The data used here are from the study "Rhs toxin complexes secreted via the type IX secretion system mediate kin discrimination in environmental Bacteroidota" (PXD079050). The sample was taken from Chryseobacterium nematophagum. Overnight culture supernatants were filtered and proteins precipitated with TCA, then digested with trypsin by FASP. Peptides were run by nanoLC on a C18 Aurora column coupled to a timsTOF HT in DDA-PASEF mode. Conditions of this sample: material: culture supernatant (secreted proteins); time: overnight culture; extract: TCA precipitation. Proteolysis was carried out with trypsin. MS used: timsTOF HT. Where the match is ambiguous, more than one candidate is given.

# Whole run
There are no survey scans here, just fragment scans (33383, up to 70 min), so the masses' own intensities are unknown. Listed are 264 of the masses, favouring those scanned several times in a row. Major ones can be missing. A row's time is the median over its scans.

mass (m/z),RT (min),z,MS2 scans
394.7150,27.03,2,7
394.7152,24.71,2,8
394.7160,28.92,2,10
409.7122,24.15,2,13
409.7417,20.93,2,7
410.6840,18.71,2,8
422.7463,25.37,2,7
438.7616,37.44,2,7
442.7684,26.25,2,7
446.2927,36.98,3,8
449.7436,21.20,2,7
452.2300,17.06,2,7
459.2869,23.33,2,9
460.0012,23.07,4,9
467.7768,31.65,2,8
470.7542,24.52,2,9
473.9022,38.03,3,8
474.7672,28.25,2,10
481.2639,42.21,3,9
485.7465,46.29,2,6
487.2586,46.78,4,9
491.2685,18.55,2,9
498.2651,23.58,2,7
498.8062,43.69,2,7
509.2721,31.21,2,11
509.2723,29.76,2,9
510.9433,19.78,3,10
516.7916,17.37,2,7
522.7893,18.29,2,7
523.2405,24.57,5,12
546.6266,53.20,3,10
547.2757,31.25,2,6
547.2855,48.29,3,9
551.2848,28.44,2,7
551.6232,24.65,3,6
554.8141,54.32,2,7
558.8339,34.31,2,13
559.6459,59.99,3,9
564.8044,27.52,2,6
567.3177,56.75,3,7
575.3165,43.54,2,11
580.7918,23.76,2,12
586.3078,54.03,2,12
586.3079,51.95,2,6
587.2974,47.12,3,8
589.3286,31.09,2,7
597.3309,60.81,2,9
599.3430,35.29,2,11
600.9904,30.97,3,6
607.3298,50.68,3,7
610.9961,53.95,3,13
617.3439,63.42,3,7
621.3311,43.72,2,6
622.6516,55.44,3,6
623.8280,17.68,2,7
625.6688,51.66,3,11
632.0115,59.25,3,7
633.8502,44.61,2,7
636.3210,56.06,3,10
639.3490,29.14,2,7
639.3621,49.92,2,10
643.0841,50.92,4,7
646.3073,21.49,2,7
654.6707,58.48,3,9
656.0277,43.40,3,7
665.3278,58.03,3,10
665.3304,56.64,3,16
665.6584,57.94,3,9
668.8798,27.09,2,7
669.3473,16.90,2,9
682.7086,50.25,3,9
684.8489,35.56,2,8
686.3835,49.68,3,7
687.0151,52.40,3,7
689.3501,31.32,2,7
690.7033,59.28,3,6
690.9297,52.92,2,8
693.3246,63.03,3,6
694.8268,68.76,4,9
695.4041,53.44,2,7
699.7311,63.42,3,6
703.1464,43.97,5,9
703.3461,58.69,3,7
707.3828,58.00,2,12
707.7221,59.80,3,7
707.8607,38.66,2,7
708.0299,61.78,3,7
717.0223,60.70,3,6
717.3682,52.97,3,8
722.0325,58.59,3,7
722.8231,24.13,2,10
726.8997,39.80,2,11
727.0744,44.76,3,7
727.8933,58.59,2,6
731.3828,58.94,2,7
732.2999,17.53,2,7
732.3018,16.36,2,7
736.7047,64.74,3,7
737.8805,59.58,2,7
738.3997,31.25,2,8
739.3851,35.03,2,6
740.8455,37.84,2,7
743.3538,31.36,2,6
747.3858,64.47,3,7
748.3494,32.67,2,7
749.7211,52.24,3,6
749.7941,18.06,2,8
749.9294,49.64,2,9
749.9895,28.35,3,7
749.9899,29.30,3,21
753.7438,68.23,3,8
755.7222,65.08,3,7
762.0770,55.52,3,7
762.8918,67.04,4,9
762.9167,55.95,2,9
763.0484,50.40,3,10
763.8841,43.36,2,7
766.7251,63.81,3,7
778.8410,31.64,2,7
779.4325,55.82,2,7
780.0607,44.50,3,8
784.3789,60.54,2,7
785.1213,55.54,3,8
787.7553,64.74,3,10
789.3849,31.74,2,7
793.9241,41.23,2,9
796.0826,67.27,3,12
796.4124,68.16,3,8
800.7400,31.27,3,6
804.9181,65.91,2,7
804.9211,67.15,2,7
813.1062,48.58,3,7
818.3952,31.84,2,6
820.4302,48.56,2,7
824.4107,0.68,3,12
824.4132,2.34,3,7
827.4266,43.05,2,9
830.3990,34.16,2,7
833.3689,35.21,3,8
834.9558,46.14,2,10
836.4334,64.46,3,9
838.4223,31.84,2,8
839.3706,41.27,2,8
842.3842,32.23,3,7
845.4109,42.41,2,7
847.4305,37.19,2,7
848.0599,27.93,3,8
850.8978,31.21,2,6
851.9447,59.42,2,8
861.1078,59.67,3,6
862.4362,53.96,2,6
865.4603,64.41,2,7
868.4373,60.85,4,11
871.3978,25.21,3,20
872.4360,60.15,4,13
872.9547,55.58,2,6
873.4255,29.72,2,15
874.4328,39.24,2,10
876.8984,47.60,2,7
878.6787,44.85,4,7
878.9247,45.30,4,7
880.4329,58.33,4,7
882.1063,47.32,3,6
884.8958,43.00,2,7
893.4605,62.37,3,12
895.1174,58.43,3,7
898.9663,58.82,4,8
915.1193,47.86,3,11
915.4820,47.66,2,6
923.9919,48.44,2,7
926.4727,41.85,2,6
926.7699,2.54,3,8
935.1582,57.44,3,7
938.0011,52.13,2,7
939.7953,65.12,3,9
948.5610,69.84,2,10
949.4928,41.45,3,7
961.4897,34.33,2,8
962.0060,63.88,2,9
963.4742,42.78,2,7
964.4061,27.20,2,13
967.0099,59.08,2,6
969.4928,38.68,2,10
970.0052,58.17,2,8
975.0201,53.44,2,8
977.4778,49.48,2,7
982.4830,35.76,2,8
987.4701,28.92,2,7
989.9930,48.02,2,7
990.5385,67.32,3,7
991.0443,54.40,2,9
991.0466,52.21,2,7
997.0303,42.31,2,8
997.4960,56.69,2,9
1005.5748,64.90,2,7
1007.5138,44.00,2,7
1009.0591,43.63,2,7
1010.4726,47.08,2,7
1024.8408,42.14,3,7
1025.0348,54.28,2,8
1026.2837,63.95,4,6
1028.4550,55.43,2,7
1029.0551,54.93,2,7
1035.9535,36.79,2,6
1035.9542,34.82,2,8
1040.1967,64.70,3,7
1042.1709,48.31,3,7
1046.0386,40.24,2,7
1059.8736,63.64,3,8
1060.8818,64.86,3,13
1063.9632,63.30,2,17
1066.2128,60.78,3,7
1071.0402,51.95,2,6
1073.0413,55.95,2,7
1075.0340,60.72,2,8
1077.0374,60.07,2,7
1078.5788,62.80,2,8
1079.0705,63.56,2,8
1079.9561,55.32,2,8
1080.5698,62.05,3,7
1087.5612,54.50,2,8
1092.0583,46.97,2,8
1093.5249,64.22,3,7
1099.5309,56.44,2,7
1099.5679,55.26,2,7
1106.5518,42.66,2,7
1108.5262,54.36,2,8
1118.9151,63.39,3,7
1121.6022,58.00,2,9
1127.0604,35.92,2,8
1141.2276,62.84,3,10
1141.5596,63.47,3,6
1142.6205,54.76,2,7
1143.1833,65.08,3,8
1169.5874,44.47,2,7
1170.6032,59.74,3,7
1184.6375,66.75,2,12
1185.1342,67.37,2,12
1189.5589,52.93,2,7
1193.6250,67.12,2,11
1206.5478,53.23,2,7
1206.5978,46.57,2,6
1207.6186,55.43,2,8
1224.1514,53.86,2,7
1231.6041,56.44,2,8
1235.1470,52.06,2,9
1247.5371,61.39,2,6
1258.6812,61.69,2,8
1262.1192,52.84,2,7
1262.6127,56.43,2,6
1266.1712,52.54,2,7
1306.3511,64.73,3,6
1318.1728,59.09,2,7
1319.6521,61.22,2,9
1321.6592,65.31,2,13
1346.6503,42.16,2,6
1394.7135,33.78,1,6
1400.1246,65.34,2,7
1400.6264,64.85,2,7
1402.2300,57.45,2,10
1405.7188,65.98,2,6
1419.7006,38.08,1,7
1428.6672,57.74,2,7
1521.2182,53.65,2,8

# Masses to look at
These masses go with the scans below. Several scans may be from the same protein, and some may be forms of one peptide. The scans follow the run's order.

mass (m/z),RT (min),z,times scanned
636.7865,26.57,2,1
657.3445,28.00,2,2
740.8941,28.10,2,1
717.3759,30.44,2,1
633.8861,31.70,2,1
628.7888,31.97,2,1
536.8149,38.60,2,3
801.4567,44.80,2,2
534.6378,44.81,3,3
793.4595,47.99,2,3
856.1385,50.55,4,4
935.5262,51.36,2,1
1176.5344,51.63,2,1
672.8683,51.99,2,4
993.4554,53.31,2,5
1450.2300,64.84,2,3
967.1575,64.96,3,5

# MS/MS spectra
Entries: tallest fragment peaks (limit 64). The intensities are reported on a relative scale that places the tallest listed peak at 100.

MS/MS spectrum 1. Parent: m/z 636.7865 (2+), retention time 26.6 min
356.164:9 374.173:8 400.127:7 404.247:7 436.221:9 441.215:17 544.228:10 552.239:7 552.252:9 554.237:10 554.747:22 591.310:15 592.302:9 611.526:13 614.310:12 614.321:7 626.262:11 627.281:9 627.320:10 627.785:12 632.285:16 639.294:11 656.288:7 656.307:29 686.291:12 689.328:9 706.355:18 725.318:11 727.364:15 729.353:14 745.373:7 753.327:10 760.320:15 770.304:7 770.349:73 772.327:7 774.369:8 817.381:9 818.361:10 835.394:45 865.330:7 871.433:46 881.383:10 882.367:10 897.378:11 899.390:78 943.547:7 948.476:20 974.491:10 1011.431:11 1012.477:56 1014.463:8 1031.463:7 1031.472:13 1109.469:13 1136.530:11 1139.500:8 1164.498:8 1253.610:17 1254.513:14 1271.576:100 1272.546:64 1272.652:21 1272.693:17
Sequence: EMIENSQFM[Oxidation]K (prob. 0.99)
Source protein: Elongation factor P (efp, A0A3M7TFM6)
Fragment annotation:
356.164  b3-H2O
374.173  b3
441.215  y3
552.252  y4-NH3
656.307  y5
706.355  y6-CH4SO
753.327  y6-NH3
770.349  y6
835.394  y7-CH4SO
881.383  y7-H2O
882.367  y7-NH3
899.390  y7
948.476  y8-CH4SO
1012.477  y8

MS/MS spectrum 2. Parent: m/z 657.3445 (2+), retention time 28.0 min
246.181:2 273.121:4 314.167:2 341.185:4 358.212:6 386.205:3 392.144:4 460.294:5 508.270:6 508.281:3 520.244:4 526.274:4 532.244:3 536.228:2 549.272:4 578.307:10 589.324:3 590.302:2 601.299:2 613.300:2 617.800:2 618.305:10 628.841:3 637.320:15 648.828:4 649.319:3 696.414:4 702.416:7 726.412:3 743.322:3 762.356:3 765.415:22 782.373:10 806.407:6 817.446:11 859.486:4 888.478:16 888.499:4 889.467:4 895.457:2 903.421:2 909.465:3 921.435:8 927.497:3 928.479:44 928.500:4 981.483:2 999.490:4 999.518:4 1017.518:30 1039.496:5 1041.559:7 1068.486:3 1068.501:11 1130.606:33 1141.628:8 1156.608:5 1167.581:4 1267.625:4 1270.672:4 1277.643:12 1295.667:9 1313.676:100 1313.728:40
Sequence: GTNIYKEDFVK (prob. 0.99)
Source protein: Uncharacterized protein (D1632_00280, A0A3M7LEX2)
Fragment annotation:
246.181  y2
273.121  b3
358.212  a4
386.205  b4
392.144  int EDF
508.281  y4
520.244  int KEDF
532.244  b5-NH3
549.272  b5
578.307  y9++
637.320  y5
648.828  prec-NH3++
765.415  y6
806.407  b7
903.421  b8-H2O
921.435  b8
928.479  y7
1041.559  y8
1068.501  b9
1167.581  b10
1313.676  prec
Likely also present: ALIEADIEGQKK (2+, m/z 657.87): y6 702.416, y7 817.446, y8 888.478, y9 1017.518, y10 1130.606

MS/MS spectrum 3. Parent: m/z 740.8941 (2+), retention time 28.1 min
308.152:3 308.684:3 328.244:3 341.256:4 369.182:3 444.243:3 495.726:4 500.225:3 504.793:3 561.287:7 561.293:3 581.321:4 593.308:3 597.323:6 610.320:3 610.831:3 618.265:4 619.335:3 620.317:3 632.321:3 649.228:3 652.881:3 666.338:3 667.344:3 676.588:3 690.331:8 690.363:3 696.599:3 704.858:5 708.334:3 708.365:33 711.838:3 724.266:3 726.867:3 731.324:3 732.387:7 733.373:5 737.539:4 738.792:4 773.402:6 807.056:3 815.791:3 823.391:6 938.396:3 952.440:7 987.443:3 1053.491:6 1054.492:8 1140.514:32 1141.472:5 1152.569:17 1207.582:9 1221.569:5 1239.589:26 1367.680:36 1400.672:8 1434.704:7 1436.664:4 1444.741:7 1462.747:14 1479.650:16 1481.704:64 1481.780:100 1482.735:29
Sequence: IKVSTEDGAYLER (prob. 0.99)
Source protein: Elongation factor P (efp, A0A3M7TFM6)
Fragment annotation:
341.256  b3
690.363  y6-H2O
708.365  y6
732.387  prec-NH3++
773.402  b7
823.391  y7
952.440  y8
1053.491  y9
1054.492  y9 isotope
1140.514  y10
1221.569  y11-H2O
1239.589  y11
1367.680  y12

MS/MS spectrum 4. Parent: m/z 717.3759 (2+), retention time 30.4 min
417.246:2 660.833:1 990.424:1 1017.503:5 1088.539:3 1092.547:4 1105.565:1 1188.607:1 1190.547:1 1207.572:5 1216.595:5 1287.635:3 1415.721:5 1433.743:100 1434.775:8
Sequence: no confident match

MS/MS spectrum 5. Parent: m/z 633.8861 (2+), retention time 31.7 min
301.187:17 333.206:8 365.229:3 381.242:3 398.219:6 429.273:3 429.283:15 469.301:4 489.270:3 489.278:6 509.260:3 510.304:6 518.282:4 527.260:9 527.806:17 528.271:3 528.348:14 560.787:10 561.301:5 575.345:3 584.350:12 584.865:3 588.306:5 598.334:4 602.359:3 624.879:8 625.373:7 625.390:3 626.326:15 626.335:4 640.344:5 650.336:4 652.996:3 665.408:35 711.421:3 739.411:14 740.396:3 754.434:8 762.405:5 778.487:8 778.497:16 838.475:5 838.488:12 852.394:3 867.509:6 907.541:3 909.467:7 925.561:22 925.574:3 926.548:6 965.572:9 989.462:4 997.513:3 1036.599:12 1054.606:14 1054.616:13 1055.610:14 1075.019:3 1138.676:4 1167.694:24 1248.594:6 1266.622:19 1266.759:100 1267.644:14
Sequence: VIEFLHVKPGK (prob. 0.99)
Source protein: Elongation factor P (efp, A0A3M7TFM6)
Fragment annotation:
301.187  y3
333.206  y6++
365.229  int HVK
381.242  y7-NH3++
398.219  int FLH
429.283  y4
489.270  b4
527.260  int EFLH
527.806  y9++
528.348  y5
575.345  y10-H2O++
584.350  y10++
602.359  b5
624.879  prec-H2O++
625.373  prec-NH3++
665.408  y6
711.421  a6
739.411  b6
778.497  y7
838.488  b7
925.561  y8
1036.599  y9-H2O
1054.606  y9
1055.610  y9 isotope
1167.694  y10
1266.759  prec

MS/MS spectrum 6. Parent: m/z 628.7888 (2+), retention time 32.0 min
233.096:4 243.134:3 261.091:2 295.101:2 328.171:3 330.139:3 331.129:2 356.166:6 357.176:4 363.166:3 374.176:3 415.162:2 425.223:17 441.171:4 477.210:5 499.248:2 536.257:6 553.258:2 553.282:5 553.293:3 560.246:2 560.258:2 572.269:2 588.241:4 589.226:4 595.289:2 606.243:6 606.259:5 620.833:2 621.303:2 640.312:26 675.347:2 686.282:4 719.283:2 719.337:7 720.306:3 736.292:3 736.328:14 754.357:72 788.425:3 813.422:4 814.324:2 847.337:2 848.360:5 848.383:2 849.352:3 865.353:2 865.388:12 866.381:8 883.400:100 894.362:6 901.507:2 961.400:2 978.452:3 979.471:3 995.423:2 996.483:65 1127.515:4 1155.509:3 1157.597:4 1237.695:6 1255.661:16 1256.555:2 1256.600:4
Relative to scan 1, the neutral mass is about 16.00 Da lighter. The peaks in common include that scan's b3. Shifted by that mass: that scan's y3 to 425.223, y5 to 640.312, y6 to 754.357, y7 to 883.400, y8 to 996.483.
Sequence: EMIENSQFMK (prob. 0.99)
Source protein: Elongation factor P (efp, A0A3M7TFM6)
Fragment annotation:
233.096  a2
243.134  int IE
261.091  b2
330.139  int NSQ
356.166  b3-H2O
357.176  int IEN
363.166  int SQF
374.176  b3
425.223  y3
477.210  int NSQF
536.257  y4-NH3
553.282  y4
640.312  y5
686.282  b6-H2O
754.357  y6
865.388  y7-H2O
866.381  y7-NH3
883.400  y7
996.483  y8
1127.515  y9

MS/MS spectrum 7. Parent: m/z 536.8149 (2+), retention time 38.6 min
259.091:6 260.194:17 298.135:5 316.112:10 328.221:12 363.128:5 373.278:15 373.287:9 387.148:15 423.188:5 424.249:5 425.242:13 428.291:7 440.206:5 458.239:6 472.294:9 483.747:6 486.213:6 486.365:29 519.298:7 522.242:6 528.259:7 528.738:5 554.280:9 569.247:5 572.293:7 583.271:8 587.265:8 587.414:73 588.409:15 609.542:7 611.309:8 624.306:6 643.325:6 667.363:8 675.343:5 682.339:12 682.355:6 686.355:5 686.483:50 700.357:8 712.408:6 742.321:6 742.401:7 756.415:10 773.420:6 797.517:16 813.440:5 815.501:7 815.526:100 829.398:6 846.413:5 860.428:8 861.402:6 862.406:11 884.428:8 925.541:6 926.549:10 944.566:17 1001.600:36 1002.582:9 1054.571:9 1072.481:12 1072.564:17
Sequence: AGEEVTIILK (prob. 0.99)
Source protein: Elongation factor P (efp, A0A3M7TFM6)
Fragment annotation:
259.091  int EE
260.194  y2
316.112  int GEE
328.221  int TII
373.278  y3
387.148  b4
486.213  b5
486.365  y4
569.247  b6-H2O
587.265  b6
587.414  y5
682.339  b7-H2O
686.483  y6
700.357  b7
797.517  y7-H2O
813.440  b8
815.526  y7
926.549  y8-H2O
944.566  y8
1001.600  y9

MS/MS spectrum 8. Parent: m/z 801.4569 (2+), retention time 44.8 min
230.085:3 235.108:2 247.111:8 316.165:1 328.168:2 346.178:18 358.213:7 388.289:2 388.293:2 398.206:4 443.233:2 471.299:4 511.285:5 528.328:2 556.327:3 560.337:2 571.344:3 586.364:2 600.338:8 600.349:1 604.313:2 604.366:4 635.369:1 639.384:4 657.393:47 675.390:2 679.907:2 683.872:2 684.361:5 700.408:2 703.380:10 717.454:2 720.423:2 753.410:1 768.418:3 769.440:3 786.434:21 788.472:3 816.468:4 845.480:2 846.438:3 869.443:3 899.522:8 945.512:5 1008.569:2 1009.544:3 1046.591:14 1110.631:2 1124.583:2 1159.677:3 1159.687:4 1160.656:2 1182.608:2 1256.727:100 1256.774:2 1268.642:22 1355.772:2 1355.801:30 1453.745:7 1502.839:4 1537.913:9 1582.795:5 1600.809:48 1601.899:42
Sequence: VM[Oxidation]VPLFIEPGDKIK (prob. 0.99)
Source protein: Elongation factor P (efp, A0A3M7TFM6)
Fragment annotation:
247.111  b2
328.168  b3-H2O
346.178  b3
358.213  int PLF
388.293  y3
398.206  int PGDK
443.233  b4
471.299  int PLFI
511.285  int PGDKI
560.337  y5
571.344  y10-H2O++
600.338  int PLFIE
639.384  y6-H2O
657.393  y6
675.390  a6
703.380  b6
768.418  y7-H2O
786.434  y7
788.472  a7
816.468  b7
899.522  y8
945.512  b8
1046.591  y9
1159.677  y10
1256.727  y11
1355.801  y12
1502.839  y13
1601.899  prec

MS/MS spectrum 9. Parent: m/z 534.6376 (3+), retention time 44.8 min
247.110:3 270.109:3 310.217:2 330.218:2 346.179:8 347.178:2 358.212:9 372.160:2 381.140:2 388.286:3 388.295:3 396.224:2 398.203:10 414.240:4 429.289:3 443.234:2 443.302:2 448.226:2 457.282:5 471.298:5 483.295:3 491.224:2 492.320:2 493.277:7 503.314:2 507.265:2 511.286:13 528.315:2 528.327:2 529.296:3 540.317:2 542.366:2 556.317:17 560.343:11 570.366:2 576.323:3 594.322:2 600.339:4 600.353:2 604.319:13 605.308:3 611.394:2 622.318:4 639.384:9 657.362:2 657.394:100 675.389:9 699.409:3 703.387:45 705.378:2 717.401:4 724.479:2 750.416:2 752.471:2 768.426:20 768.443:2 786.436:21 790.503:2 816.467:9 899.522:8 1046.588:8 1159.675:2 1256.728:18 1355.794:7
Same neutral mass as scan 8, in a different charge state and at about the same time. Recurring here: scan 8's y5, y6, y7, y8, y9, y10, y11 and y12.
Sequence: VM[Oxidation]VPLFIEPGDKIK (prob. 0.99)
Source protein: Elongation factor P (efp, A0A3M7TFM6)
Fragment annotation:
247.110  b2
270.109  int PGD
346.179  b3
358.212  int PLF
388.295  y3
398.203  int PGDK
443.234  b4
457.282  int VPLF
471.298  int PLFI
492.320  b5-CH4SO
503.314  y4
511.286  int PGDKI
556.317  b5
560.343  y5
600.339  int PLFIE
639.384  y6-H2O
657.394  y6
675.389  a6
703.387  b6
752.471  b7-CH4SO
768.426  y7-H2O
786.436  y7
816.467  b7
899.522  y8
1046.588  y9
1159.675  y10
1256.728  y11
1355.794  y12

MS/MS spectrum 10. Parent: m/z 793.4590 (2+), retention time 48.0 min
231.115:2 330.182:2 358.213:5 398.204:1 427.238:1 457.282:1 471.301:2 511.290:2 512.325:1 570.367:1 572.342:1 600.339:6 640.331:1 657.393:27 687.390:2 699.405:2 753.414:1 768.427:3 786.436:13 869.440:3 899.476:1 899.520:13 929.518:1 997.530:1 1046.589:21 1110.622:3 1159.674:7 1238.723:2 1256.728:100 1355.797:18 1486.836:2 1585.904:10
Against scan 9, this peptide measures about 15.99 Da lighter. The peaks in common include that scan's y6, y7, y8, y9, y10, y11 and y12. Moved by the same mass: scan 9's b2 to 231.115, b4 to 427.238, b6 to 687.390.
Sequence: VMVPLFIEPGDKIK (prob. 0.99)
Source protein: Elongation factor P (efp, A0A3M7TFM6)
Fragment annotation:
231.115  b2
330.182  b3
358.213  int PLF
398.204  int PGDK
427.238  b4
457.282  int VPLF
471.301  int PLFI
511.290  int PGDKI
600.339  int PLFIE
657.393  y6
687.390  b6
768.427  y7-H2O
786.436  y7
899.520  y8
929.518  b8
1046.589  y9
1159.674  y10
1238.723  y11-H2O
1256.728  y11
1355.797  y12
1486.836  y13
1585.904  prec

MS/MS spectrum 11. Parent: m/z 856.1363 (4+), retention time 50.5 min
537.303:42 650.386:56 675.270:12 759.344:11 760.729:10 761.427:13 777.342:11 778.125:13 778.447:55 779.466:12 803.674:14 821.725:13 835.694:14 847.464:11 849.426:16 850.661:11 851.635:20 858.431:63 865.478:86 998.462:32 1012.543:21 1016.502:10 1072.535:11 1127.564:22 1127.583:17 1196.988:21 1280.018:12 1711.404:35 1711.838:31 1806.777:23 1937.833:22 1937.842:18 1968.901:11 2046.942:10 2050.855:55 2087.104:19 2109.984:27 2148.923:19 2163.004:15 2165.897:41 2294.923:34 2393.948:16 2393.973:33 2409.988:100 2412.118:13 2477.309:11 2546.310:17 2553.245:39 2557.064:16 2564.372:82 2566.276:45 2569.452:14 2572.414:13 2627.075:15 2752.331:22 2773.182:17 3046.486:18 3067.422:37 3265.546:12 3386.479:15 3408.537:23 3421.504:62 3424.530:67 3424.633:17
Sequence: KYQYLYDDDNGFHFMNNEDFSQLYINK (prob. 0.90)
Source protein: Elongation factor P (efp, A0A3M7TFM6)
Fragment annotation:
537.303  y4
650.386  y5
761.427  y6-NH3
778.447  y6
847.464  y7-H2O
851.635  prec-H2O++++
865.478  y7
1012.543  y8
1127.564  y9
1196.988  b19-NH3++
1806.777  b14
1937.833  b15
2046.942  y16
2165.897  b17
2294.923  b18
2409.988  b19
2557.064  b20
2627.075  b21-NH3
3421.504  prec

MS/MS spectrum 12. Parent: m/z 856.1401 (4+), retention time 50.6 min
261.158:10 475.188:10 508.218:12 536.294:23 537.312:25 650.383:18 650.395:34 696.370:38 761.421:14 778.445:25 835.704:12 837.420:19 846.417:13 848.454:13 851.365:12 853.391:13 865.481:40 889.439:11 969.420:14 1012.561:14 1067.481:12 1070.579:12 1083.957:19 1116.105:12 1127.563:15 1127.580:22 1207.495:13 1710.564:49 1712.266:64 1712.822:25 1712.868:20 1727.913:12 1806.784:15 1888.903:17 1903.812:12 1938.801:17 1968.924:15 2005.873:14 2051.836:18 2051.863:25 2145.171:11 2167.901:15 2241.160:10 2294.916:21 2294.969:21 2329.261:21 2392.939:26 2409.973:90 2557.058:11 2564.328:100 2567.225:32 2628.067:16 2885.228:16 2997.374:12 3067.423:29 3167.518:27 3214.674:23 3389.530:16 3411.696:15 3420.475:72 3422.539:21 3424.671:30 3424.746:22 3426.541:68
The same precursor as scan 11 and at about the same time. The peaks in common include scan 11's b19, b20, y4, y5, y6, y7, y8 and y9.
Sequence: KYQYLYDDDNGFHFMNNEDFSQLYINK (prob. 0.90)
Source protein: Elongation factor P (efp, A0A3M7TFM6)
Fragment annotation:
261.158  y2
537.312  y4
650.383  y5
696.370  b5
761.421  y6-NH3
778.445  y6
848.454  y7-NH3
865.481  y7
969.420  b15++
1012.561  y8
1127.580  y9
1806.784  b14
2051.863  b16
2294.969  b18
2392.939  b19-NH3
2409.973  b19
2557.058  b20
2885.228  b23

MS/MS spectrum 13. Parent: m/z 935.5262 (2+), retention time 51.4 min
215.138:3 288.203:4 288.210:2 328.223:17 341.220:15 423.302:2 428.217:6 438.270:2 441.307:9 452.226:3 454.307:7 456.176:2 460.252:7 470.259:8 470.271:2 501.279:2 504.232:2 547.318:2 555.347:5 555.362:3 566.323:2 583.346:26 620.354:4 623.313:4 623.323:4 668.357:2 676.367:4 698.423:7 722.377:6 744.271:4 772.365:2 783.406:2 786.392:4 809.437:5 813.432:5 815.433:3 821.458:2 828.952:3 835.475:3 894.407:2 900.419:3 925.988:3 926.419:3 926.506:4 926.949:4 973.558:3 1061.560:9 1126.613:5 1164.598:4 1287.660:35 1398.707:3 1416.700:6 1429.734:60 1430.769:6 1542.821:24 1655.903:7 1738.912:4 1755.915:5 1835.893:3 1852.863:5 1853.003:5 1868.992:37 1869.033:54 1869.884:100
Sequence: TILLPNEDYILFYKK (prob. 0.90)
Source protein: Uncharacterized protein (D1632_00280, A0A3M7LEX2)
Fragment annotation:
215.138  b2
328.223  b3
438.270  y3
441.307  b4
698.423  y5
1429.734  y11
1542.821  y12
1655.903  y13

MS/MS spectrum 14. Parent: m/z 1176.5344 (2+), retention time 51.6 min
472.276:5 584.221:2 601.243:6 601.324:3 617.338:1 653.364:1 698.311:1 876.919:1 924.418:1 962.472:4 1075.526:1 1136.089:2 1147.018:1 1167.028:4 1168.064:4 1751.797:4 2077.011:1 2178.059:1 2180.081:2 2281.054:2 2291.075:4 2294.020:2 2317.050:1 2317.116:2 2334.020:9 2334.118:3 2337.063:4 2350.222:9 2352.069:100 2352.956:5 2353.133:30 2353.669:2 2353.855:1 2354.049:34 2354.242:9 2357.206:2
Sequence: QIDDEPYGGGAGMVMMVEPLDK (prob. 0.60)
Source protein: tRNA (guanine-N(1)-)-methyltransferase (trmD, A0A3M7L7M2), if the peptide is right
Fragment annotation:
472.276  y4
584.221  b5-NH3
601.243  b5
601.324  y5
698.311  b6
962.472  y8
1751.797  y17
2352.069  prec

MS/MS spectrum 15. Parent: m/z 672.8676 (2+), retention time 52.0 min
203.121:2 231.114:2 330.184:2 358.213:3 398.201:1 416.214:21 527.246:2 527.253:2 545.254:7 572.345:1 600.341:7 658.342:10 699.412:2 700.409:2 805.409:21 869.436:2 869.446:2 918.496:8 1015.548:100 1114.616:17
Against scan 10, this peptide measures about 241.18 Da lighter. Recurring here: that scan's b2 and b3. Shifted by that mass: scan 10's y6 to 416.214 (y4 here), y7 to 545.254 (y5 here), y8 to 658.342 (y6 here), y9 to 805.409 (y7 here), y10 to 918.496 (y8 here).
Sequence: VMVPLFIEPGDK (prob. 0.99)
Source protein: Elongation factor P (efp, A0A3M7TFM6)
Fragment annotation:
203.121  a2
231.114  b2
330.184  b3
358.213  int PLF
398.201  y4-H2O
416.214  y4
527.246  y5-H2O
545.254  y5
600.341  int PLFIE
658.342  y6
805.409  y7
918.496  y8
1015.548  y9
1114.616  y10

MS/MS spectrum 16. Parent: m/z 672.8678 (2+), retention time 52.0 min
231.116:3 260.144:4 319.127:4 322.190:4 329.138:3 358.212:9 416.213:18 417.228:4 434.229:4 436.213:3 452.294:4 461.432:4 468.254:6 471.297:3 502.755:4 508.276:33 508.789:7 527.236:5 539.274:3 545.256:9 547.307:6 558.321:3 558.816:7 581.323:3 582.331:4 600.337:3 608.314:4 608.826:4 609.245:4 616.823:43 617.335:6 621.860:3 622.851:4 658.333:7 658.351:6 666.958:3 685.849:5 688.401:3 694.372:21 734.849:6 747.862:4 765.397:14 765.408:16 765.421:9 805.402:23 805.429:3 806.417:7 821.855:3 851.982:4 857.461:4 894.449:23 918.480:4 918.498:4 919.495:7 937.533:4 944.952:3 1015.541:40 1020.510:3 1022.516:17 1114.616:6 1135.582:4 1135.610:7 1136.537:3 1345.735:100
Same precursor as scan 15 and at about the same time. The peaks in common include that scan's b2, y4, y5, y6, y7, y8, y9 and y10.
Sequence: VMVPLFIEPGDK (prob. 0.99)
Source protein: Elongation factor P (efp, A0A3M7TFM6)
Fragment annotation:
231.116  b2
358.212  int PLF
416.213  y4
471.297  int PLFI
508.276  y9++
527.236  y5-H2O
545.256  y5
600.337  int PLFIE
658.333  y6
805.402  y7
918.498  y8
1015.541  y9
1114.616  y10

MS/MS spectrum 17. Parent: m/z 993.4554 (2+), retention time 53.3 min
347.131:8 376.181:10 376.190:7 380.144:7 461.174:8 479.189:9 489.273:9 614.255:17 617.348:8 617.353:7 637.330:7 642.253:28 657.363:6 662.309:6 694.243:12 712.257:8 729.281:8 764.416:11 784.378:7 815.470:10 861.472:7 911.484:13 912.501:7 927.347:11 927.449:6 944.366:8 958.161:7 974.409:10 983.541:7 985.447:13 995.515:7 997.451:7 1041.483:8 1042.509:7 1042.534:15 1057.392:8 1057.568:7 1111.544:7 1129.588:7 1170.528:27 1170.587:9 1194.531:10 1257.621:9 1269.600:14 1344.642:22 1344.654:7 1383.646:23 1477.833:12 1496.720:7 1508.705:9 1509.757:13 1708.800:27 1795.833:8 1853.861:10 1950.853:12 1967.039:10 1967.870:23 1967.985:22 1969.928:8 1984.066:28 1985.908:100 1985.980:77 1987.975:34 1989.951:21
Sequence: NYSNYSSQMFFEEIVK (prob. 0.99)
Source protein: Uncharacterized protein (D1632_00280, A0A3M7LEX2)
Fragment annotation:
347.131  b3-H2O
461.174  b4-H2O
479.189  b4
614.255  a5
617.348  y5
642.253  b5
712.257  b6-NH3
729.281  b6
764.416  y6
911.484  y7
927.347  b8-NH3
944.366  b8
1042.534  y8
1057.392  b9-H2O
1170.587  y9
1257.621  y10
1344.654  y11
1708.800  y14
1853.861  y15-H2O
1985.908  prec
Likely also present: LFDILNVENAASESTYAK (2+, m/z 993.00): b4 489.273, b7 815.470, y9 927.449, y10 1041.483, b10 1129.588, y11 1170.528, y12 1269.600, y13 1383.646, y14 1496.720

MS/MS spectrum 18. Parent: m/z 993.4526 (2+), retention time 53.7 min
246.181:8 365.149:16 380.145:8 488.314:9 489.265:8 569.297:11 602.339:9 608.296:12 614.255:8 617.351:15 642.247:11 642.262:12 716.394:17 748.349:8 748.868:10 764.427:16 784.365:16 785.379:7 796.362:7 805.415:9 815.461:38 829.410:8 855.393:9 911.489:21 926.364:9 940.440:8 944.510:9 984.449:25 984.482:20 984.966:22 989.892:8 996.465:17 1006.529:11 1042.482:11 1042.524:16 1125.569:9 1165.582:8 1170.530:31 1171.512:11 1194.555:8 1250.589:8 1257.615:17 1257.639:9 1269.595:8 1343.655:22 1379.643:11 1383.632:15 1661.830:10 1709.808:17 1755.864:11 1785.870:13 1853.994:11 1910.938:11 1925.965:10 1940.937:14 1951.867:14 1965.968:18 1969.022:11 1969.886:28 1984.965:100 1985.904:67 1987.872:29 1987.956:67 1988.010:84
The same precursor as scan 17 and at about the same time. The peaks in common include that scan's b5, y5, y6, y7, y8 and y10.
Sequence: NYSNYSSQMFFEEIVK (prob. 0.90)
Source protein: Uncharacterized protein (D1632_00280, A0A3M7LEX2)
Fragment annotation:
246.181  y2
365.149  b3
488.314  y4
614.255  a5
617.351  y5
642.247  b5
764.427  y6
911.489  y7
926.364  b8-H2O
984.449  prec-H2O++
1042.524  y8
1257.615  y10
1985.904  prec
Likely also present: LFDILNVENAASESTYAK (2+, m/z 993.00): y5 569.297, b6 716.394, b8 944.510, y11 1170.530, y12 1269.595, y13 1383.632

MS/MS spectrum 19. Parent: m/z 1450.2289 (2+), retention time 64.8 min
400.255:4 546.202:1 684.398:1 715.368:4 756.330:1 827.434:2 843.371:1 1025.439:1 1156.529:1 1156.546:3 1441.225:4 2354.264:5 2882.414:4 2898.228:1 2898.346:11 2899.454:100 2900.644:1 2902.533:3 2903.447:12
Sequence: EADETPLSAELPQSVYLDIIEADPGVK (prob. 0.60)
Source protein: Elongation factor P (efp, A0A3M7TFM6), if the peptide is right
Fragment annotation:
400.255  y4
546.202  b5
715.368  y7
756.330  b7
843.371  b8
1025.439  b10-H2O
1156.529  b11
1441.225  prec-H2O++
2354.264  y22
2899.454  prec

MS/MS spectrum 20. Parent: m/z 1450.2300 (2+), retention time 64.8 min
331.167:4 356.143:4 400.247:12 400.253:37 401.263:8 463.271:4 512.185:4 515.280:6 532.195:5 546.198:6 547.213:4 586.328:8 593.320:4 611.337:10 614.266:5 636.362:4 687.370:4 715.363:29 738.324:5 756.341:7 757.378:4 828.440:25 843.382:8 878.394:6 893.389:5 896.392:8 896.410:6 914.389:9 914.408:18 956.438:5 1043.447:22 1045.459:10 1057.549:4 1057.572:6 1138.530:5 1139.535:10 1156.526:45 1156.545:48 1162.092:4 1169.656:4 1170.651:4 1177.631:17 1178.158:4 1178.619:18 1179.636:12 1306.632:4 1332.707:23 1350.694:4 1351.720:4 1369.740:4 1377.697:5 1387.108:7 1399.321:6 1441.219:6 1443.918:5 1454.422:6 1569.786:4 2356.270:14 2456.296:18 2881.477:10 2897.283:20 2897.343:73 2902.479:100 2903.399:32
Sequence: EADETPLSAELPQSVYLDIIEADPGVK (prob. 0.99)
Source protein: Elongation factor P (efp, A0A3M7TFM6)
Fragment annotation:
400.253  y4
515.280  y5
546.198  b5
586.328  y6
611.337  int PLSAEL
715.363  y7
738.324  b7-H2O
756.341  b7
828.440  y8
843.382  b8
896.392  b9-H2O
914.408  b9
1043.447  b10
1138.530  b11-H2O
1156.545  b11
1169.656  y11
1170.651  y11 isotope
1177.631  y22++
1332.707  y12
1441.219  prec-H2O++

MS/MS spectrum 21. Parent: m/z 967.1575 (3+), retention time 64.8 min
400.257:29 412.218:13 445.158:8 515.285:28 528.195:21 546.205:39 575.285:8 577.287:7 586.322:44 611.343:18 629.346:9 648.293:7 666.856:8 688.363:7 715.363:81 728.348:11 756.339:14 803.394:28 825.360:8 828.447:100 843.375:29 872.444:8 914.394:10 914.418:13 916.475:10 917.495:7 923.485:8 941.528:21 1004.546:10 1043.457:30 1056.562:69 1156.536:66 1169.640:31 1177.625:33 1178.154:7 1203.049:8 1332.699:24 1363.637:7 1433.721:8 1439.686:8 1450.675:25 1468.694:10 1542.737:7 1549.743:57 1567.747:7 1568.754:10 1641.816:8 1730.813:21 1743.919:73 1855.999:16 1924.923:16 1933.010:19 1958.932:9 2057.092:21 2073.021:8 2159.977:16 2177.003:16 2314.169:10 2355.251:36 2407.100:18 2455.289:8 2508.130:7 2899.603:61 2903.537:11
The same neutral mass as scan 20, in a different charge state and at about the same time. Shared peaks include that scan's y4, y5, y6, y7, y8, y11, y12 and y22++.
Sequence: EADETPLSAELPQSVYLDIIEADPGVK (prob. 0.98)
Source protein: Elongation factor P (efp, A0A3M7TFM6)
Fragment annotation:
400.257  y4
412.218  int PQSV
445.158  b4
515.285  y5
528.195  b5-H2O
546.205  b5
575.285  int PQSVY
586.322  y6
611.343  int PLSAEL
666.856  y12++
688.363  int PQSVYL
715.363  y7
728.348  a7
756.339  b7
825.360  b8-H2O
828.447  y8
843.375  b8
914.418  b9
941.528  y9
1043.457  b10
1056.562  y10
1156.536  b11
1169.640  y11
1177.625  y22++
1332.699  y12
1363.637  b13-H2O
1450.675  b14-H2O
1468.694  b14
1549.743  b15-H2O
1567.747  b15
1568.754  b15 isotope
1730.813  b16
1743.919  y16
1958.932  b18
2057.092  y19
2314.169  b21
2455.289  y23

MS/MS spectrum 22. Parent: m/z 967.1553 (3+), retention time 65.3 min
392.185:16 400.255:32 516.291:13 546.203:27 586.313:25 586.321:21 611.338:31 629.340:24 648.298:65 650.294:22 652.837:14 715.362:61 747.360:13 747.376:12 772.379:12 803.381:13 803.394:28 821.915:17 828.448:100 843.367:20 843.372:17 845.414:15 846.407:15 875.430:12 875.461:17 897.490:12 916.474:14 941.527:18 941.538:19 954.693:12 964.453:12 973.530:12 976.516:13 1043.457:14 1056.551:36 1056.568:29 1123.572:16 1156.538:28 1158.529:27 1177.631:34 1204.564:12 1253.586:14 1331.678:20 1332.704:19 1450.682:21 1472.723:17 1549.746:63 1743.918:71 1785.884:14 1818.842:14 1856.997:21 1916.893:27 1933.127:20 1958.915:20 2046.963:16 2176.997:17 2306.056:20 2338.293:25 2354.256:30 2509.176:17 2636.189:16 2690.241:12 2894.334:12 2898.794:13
The same neutral mass as scan 20, at another charge and at about the same time. Shared peaks include that scan's b10, b11, y4, y6, y7, y8, y12 and y22++.
Sequence: EADETPLSAELPQSVYLDIIEADPGVK (prob. 0.90)
Source protein: Elongation factor P (efp, A0A3M7TFM6)
Fragment annotation:
392.185  int YLD
400.255  y4
546.203  b5
586.321  y6
611.338  int PLSAEL
715.362  y7
828.448  y8
843.372  b8
941.527  y9
1043.457  b10
1056.551  y10
1156.538  b11
1177.631  y22++
1253.586  b12
1332.704  y12
1450.682  b14-H2O
1549.746  b15-H2O
1743.918  y16
1856.997  y17
1958.915  b18
2354.256  y22

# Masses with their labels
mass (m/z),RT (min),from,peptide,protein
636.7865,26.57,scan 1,EMIENSQFM[Oxidation]K,efp
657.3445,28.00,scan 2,GTNIYKEDFVK,Uncharacterized protein (A0A3M7LEX2)
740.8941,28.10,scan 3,IKVSTEDGAYLER,efp
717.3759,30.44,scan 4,unassigned,-
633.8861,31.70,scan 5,VIEFLHVKPGK,efp
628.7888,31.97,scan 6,EMIENSQFMK,efp
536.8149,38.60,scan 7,AGEEVTIILK,efp
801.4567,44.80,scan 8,VM[Oxidation]VPLFIEPGDKIK,efp
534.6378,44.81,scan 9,VM[Oxidation]VPLFIEPGDKIK,efp
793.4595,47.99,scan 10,VMVPLFIEPGDKIK,efp
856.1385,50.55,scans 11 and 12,KYQYLYDDDNGFHFMNNEDFSQLYINK,efp
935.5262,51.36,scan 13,TILLPNEDYILFYKK,Uncharacterized protein (A0A3M7LEX2)
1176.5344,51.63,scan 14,QIDDEPYGGGAGMVMMVEPLDK (uncertain),"trmD, if the peptide is right"
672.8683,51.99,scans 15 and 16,VMVPLFIEPGDK,efp
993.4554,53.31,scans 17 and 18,NYSNYSSQMFFEEIVK,Uncharacterized protein (A0A3M7LEX2)
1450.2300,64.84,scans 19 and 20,EADETPLSAELPQSVYLDIIEADPGVK,efp
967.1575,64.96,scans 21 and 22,EADETPLSAELPQSVYLDIIEADPGVK,efp

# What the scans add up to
- Scans 1, 3, 5, 6, 7, 8, 9, 10, 11, 12, 15, 16, 20, 21 and 22: 8 peptides of Elongation factor P (efp, A0A3M7TFM6). These scans cover residues 22-32, 69-142 and 161-185 of its 188 residues. Scan 19 may belong here too.
- Scans 2, 13, 17 and 18: 3 peptides of Uncharacterized protein (D1632_00280, A0A3M7LEX2). These scans cover residues 60-74, 76-86 and 118-133 of its 150 residues.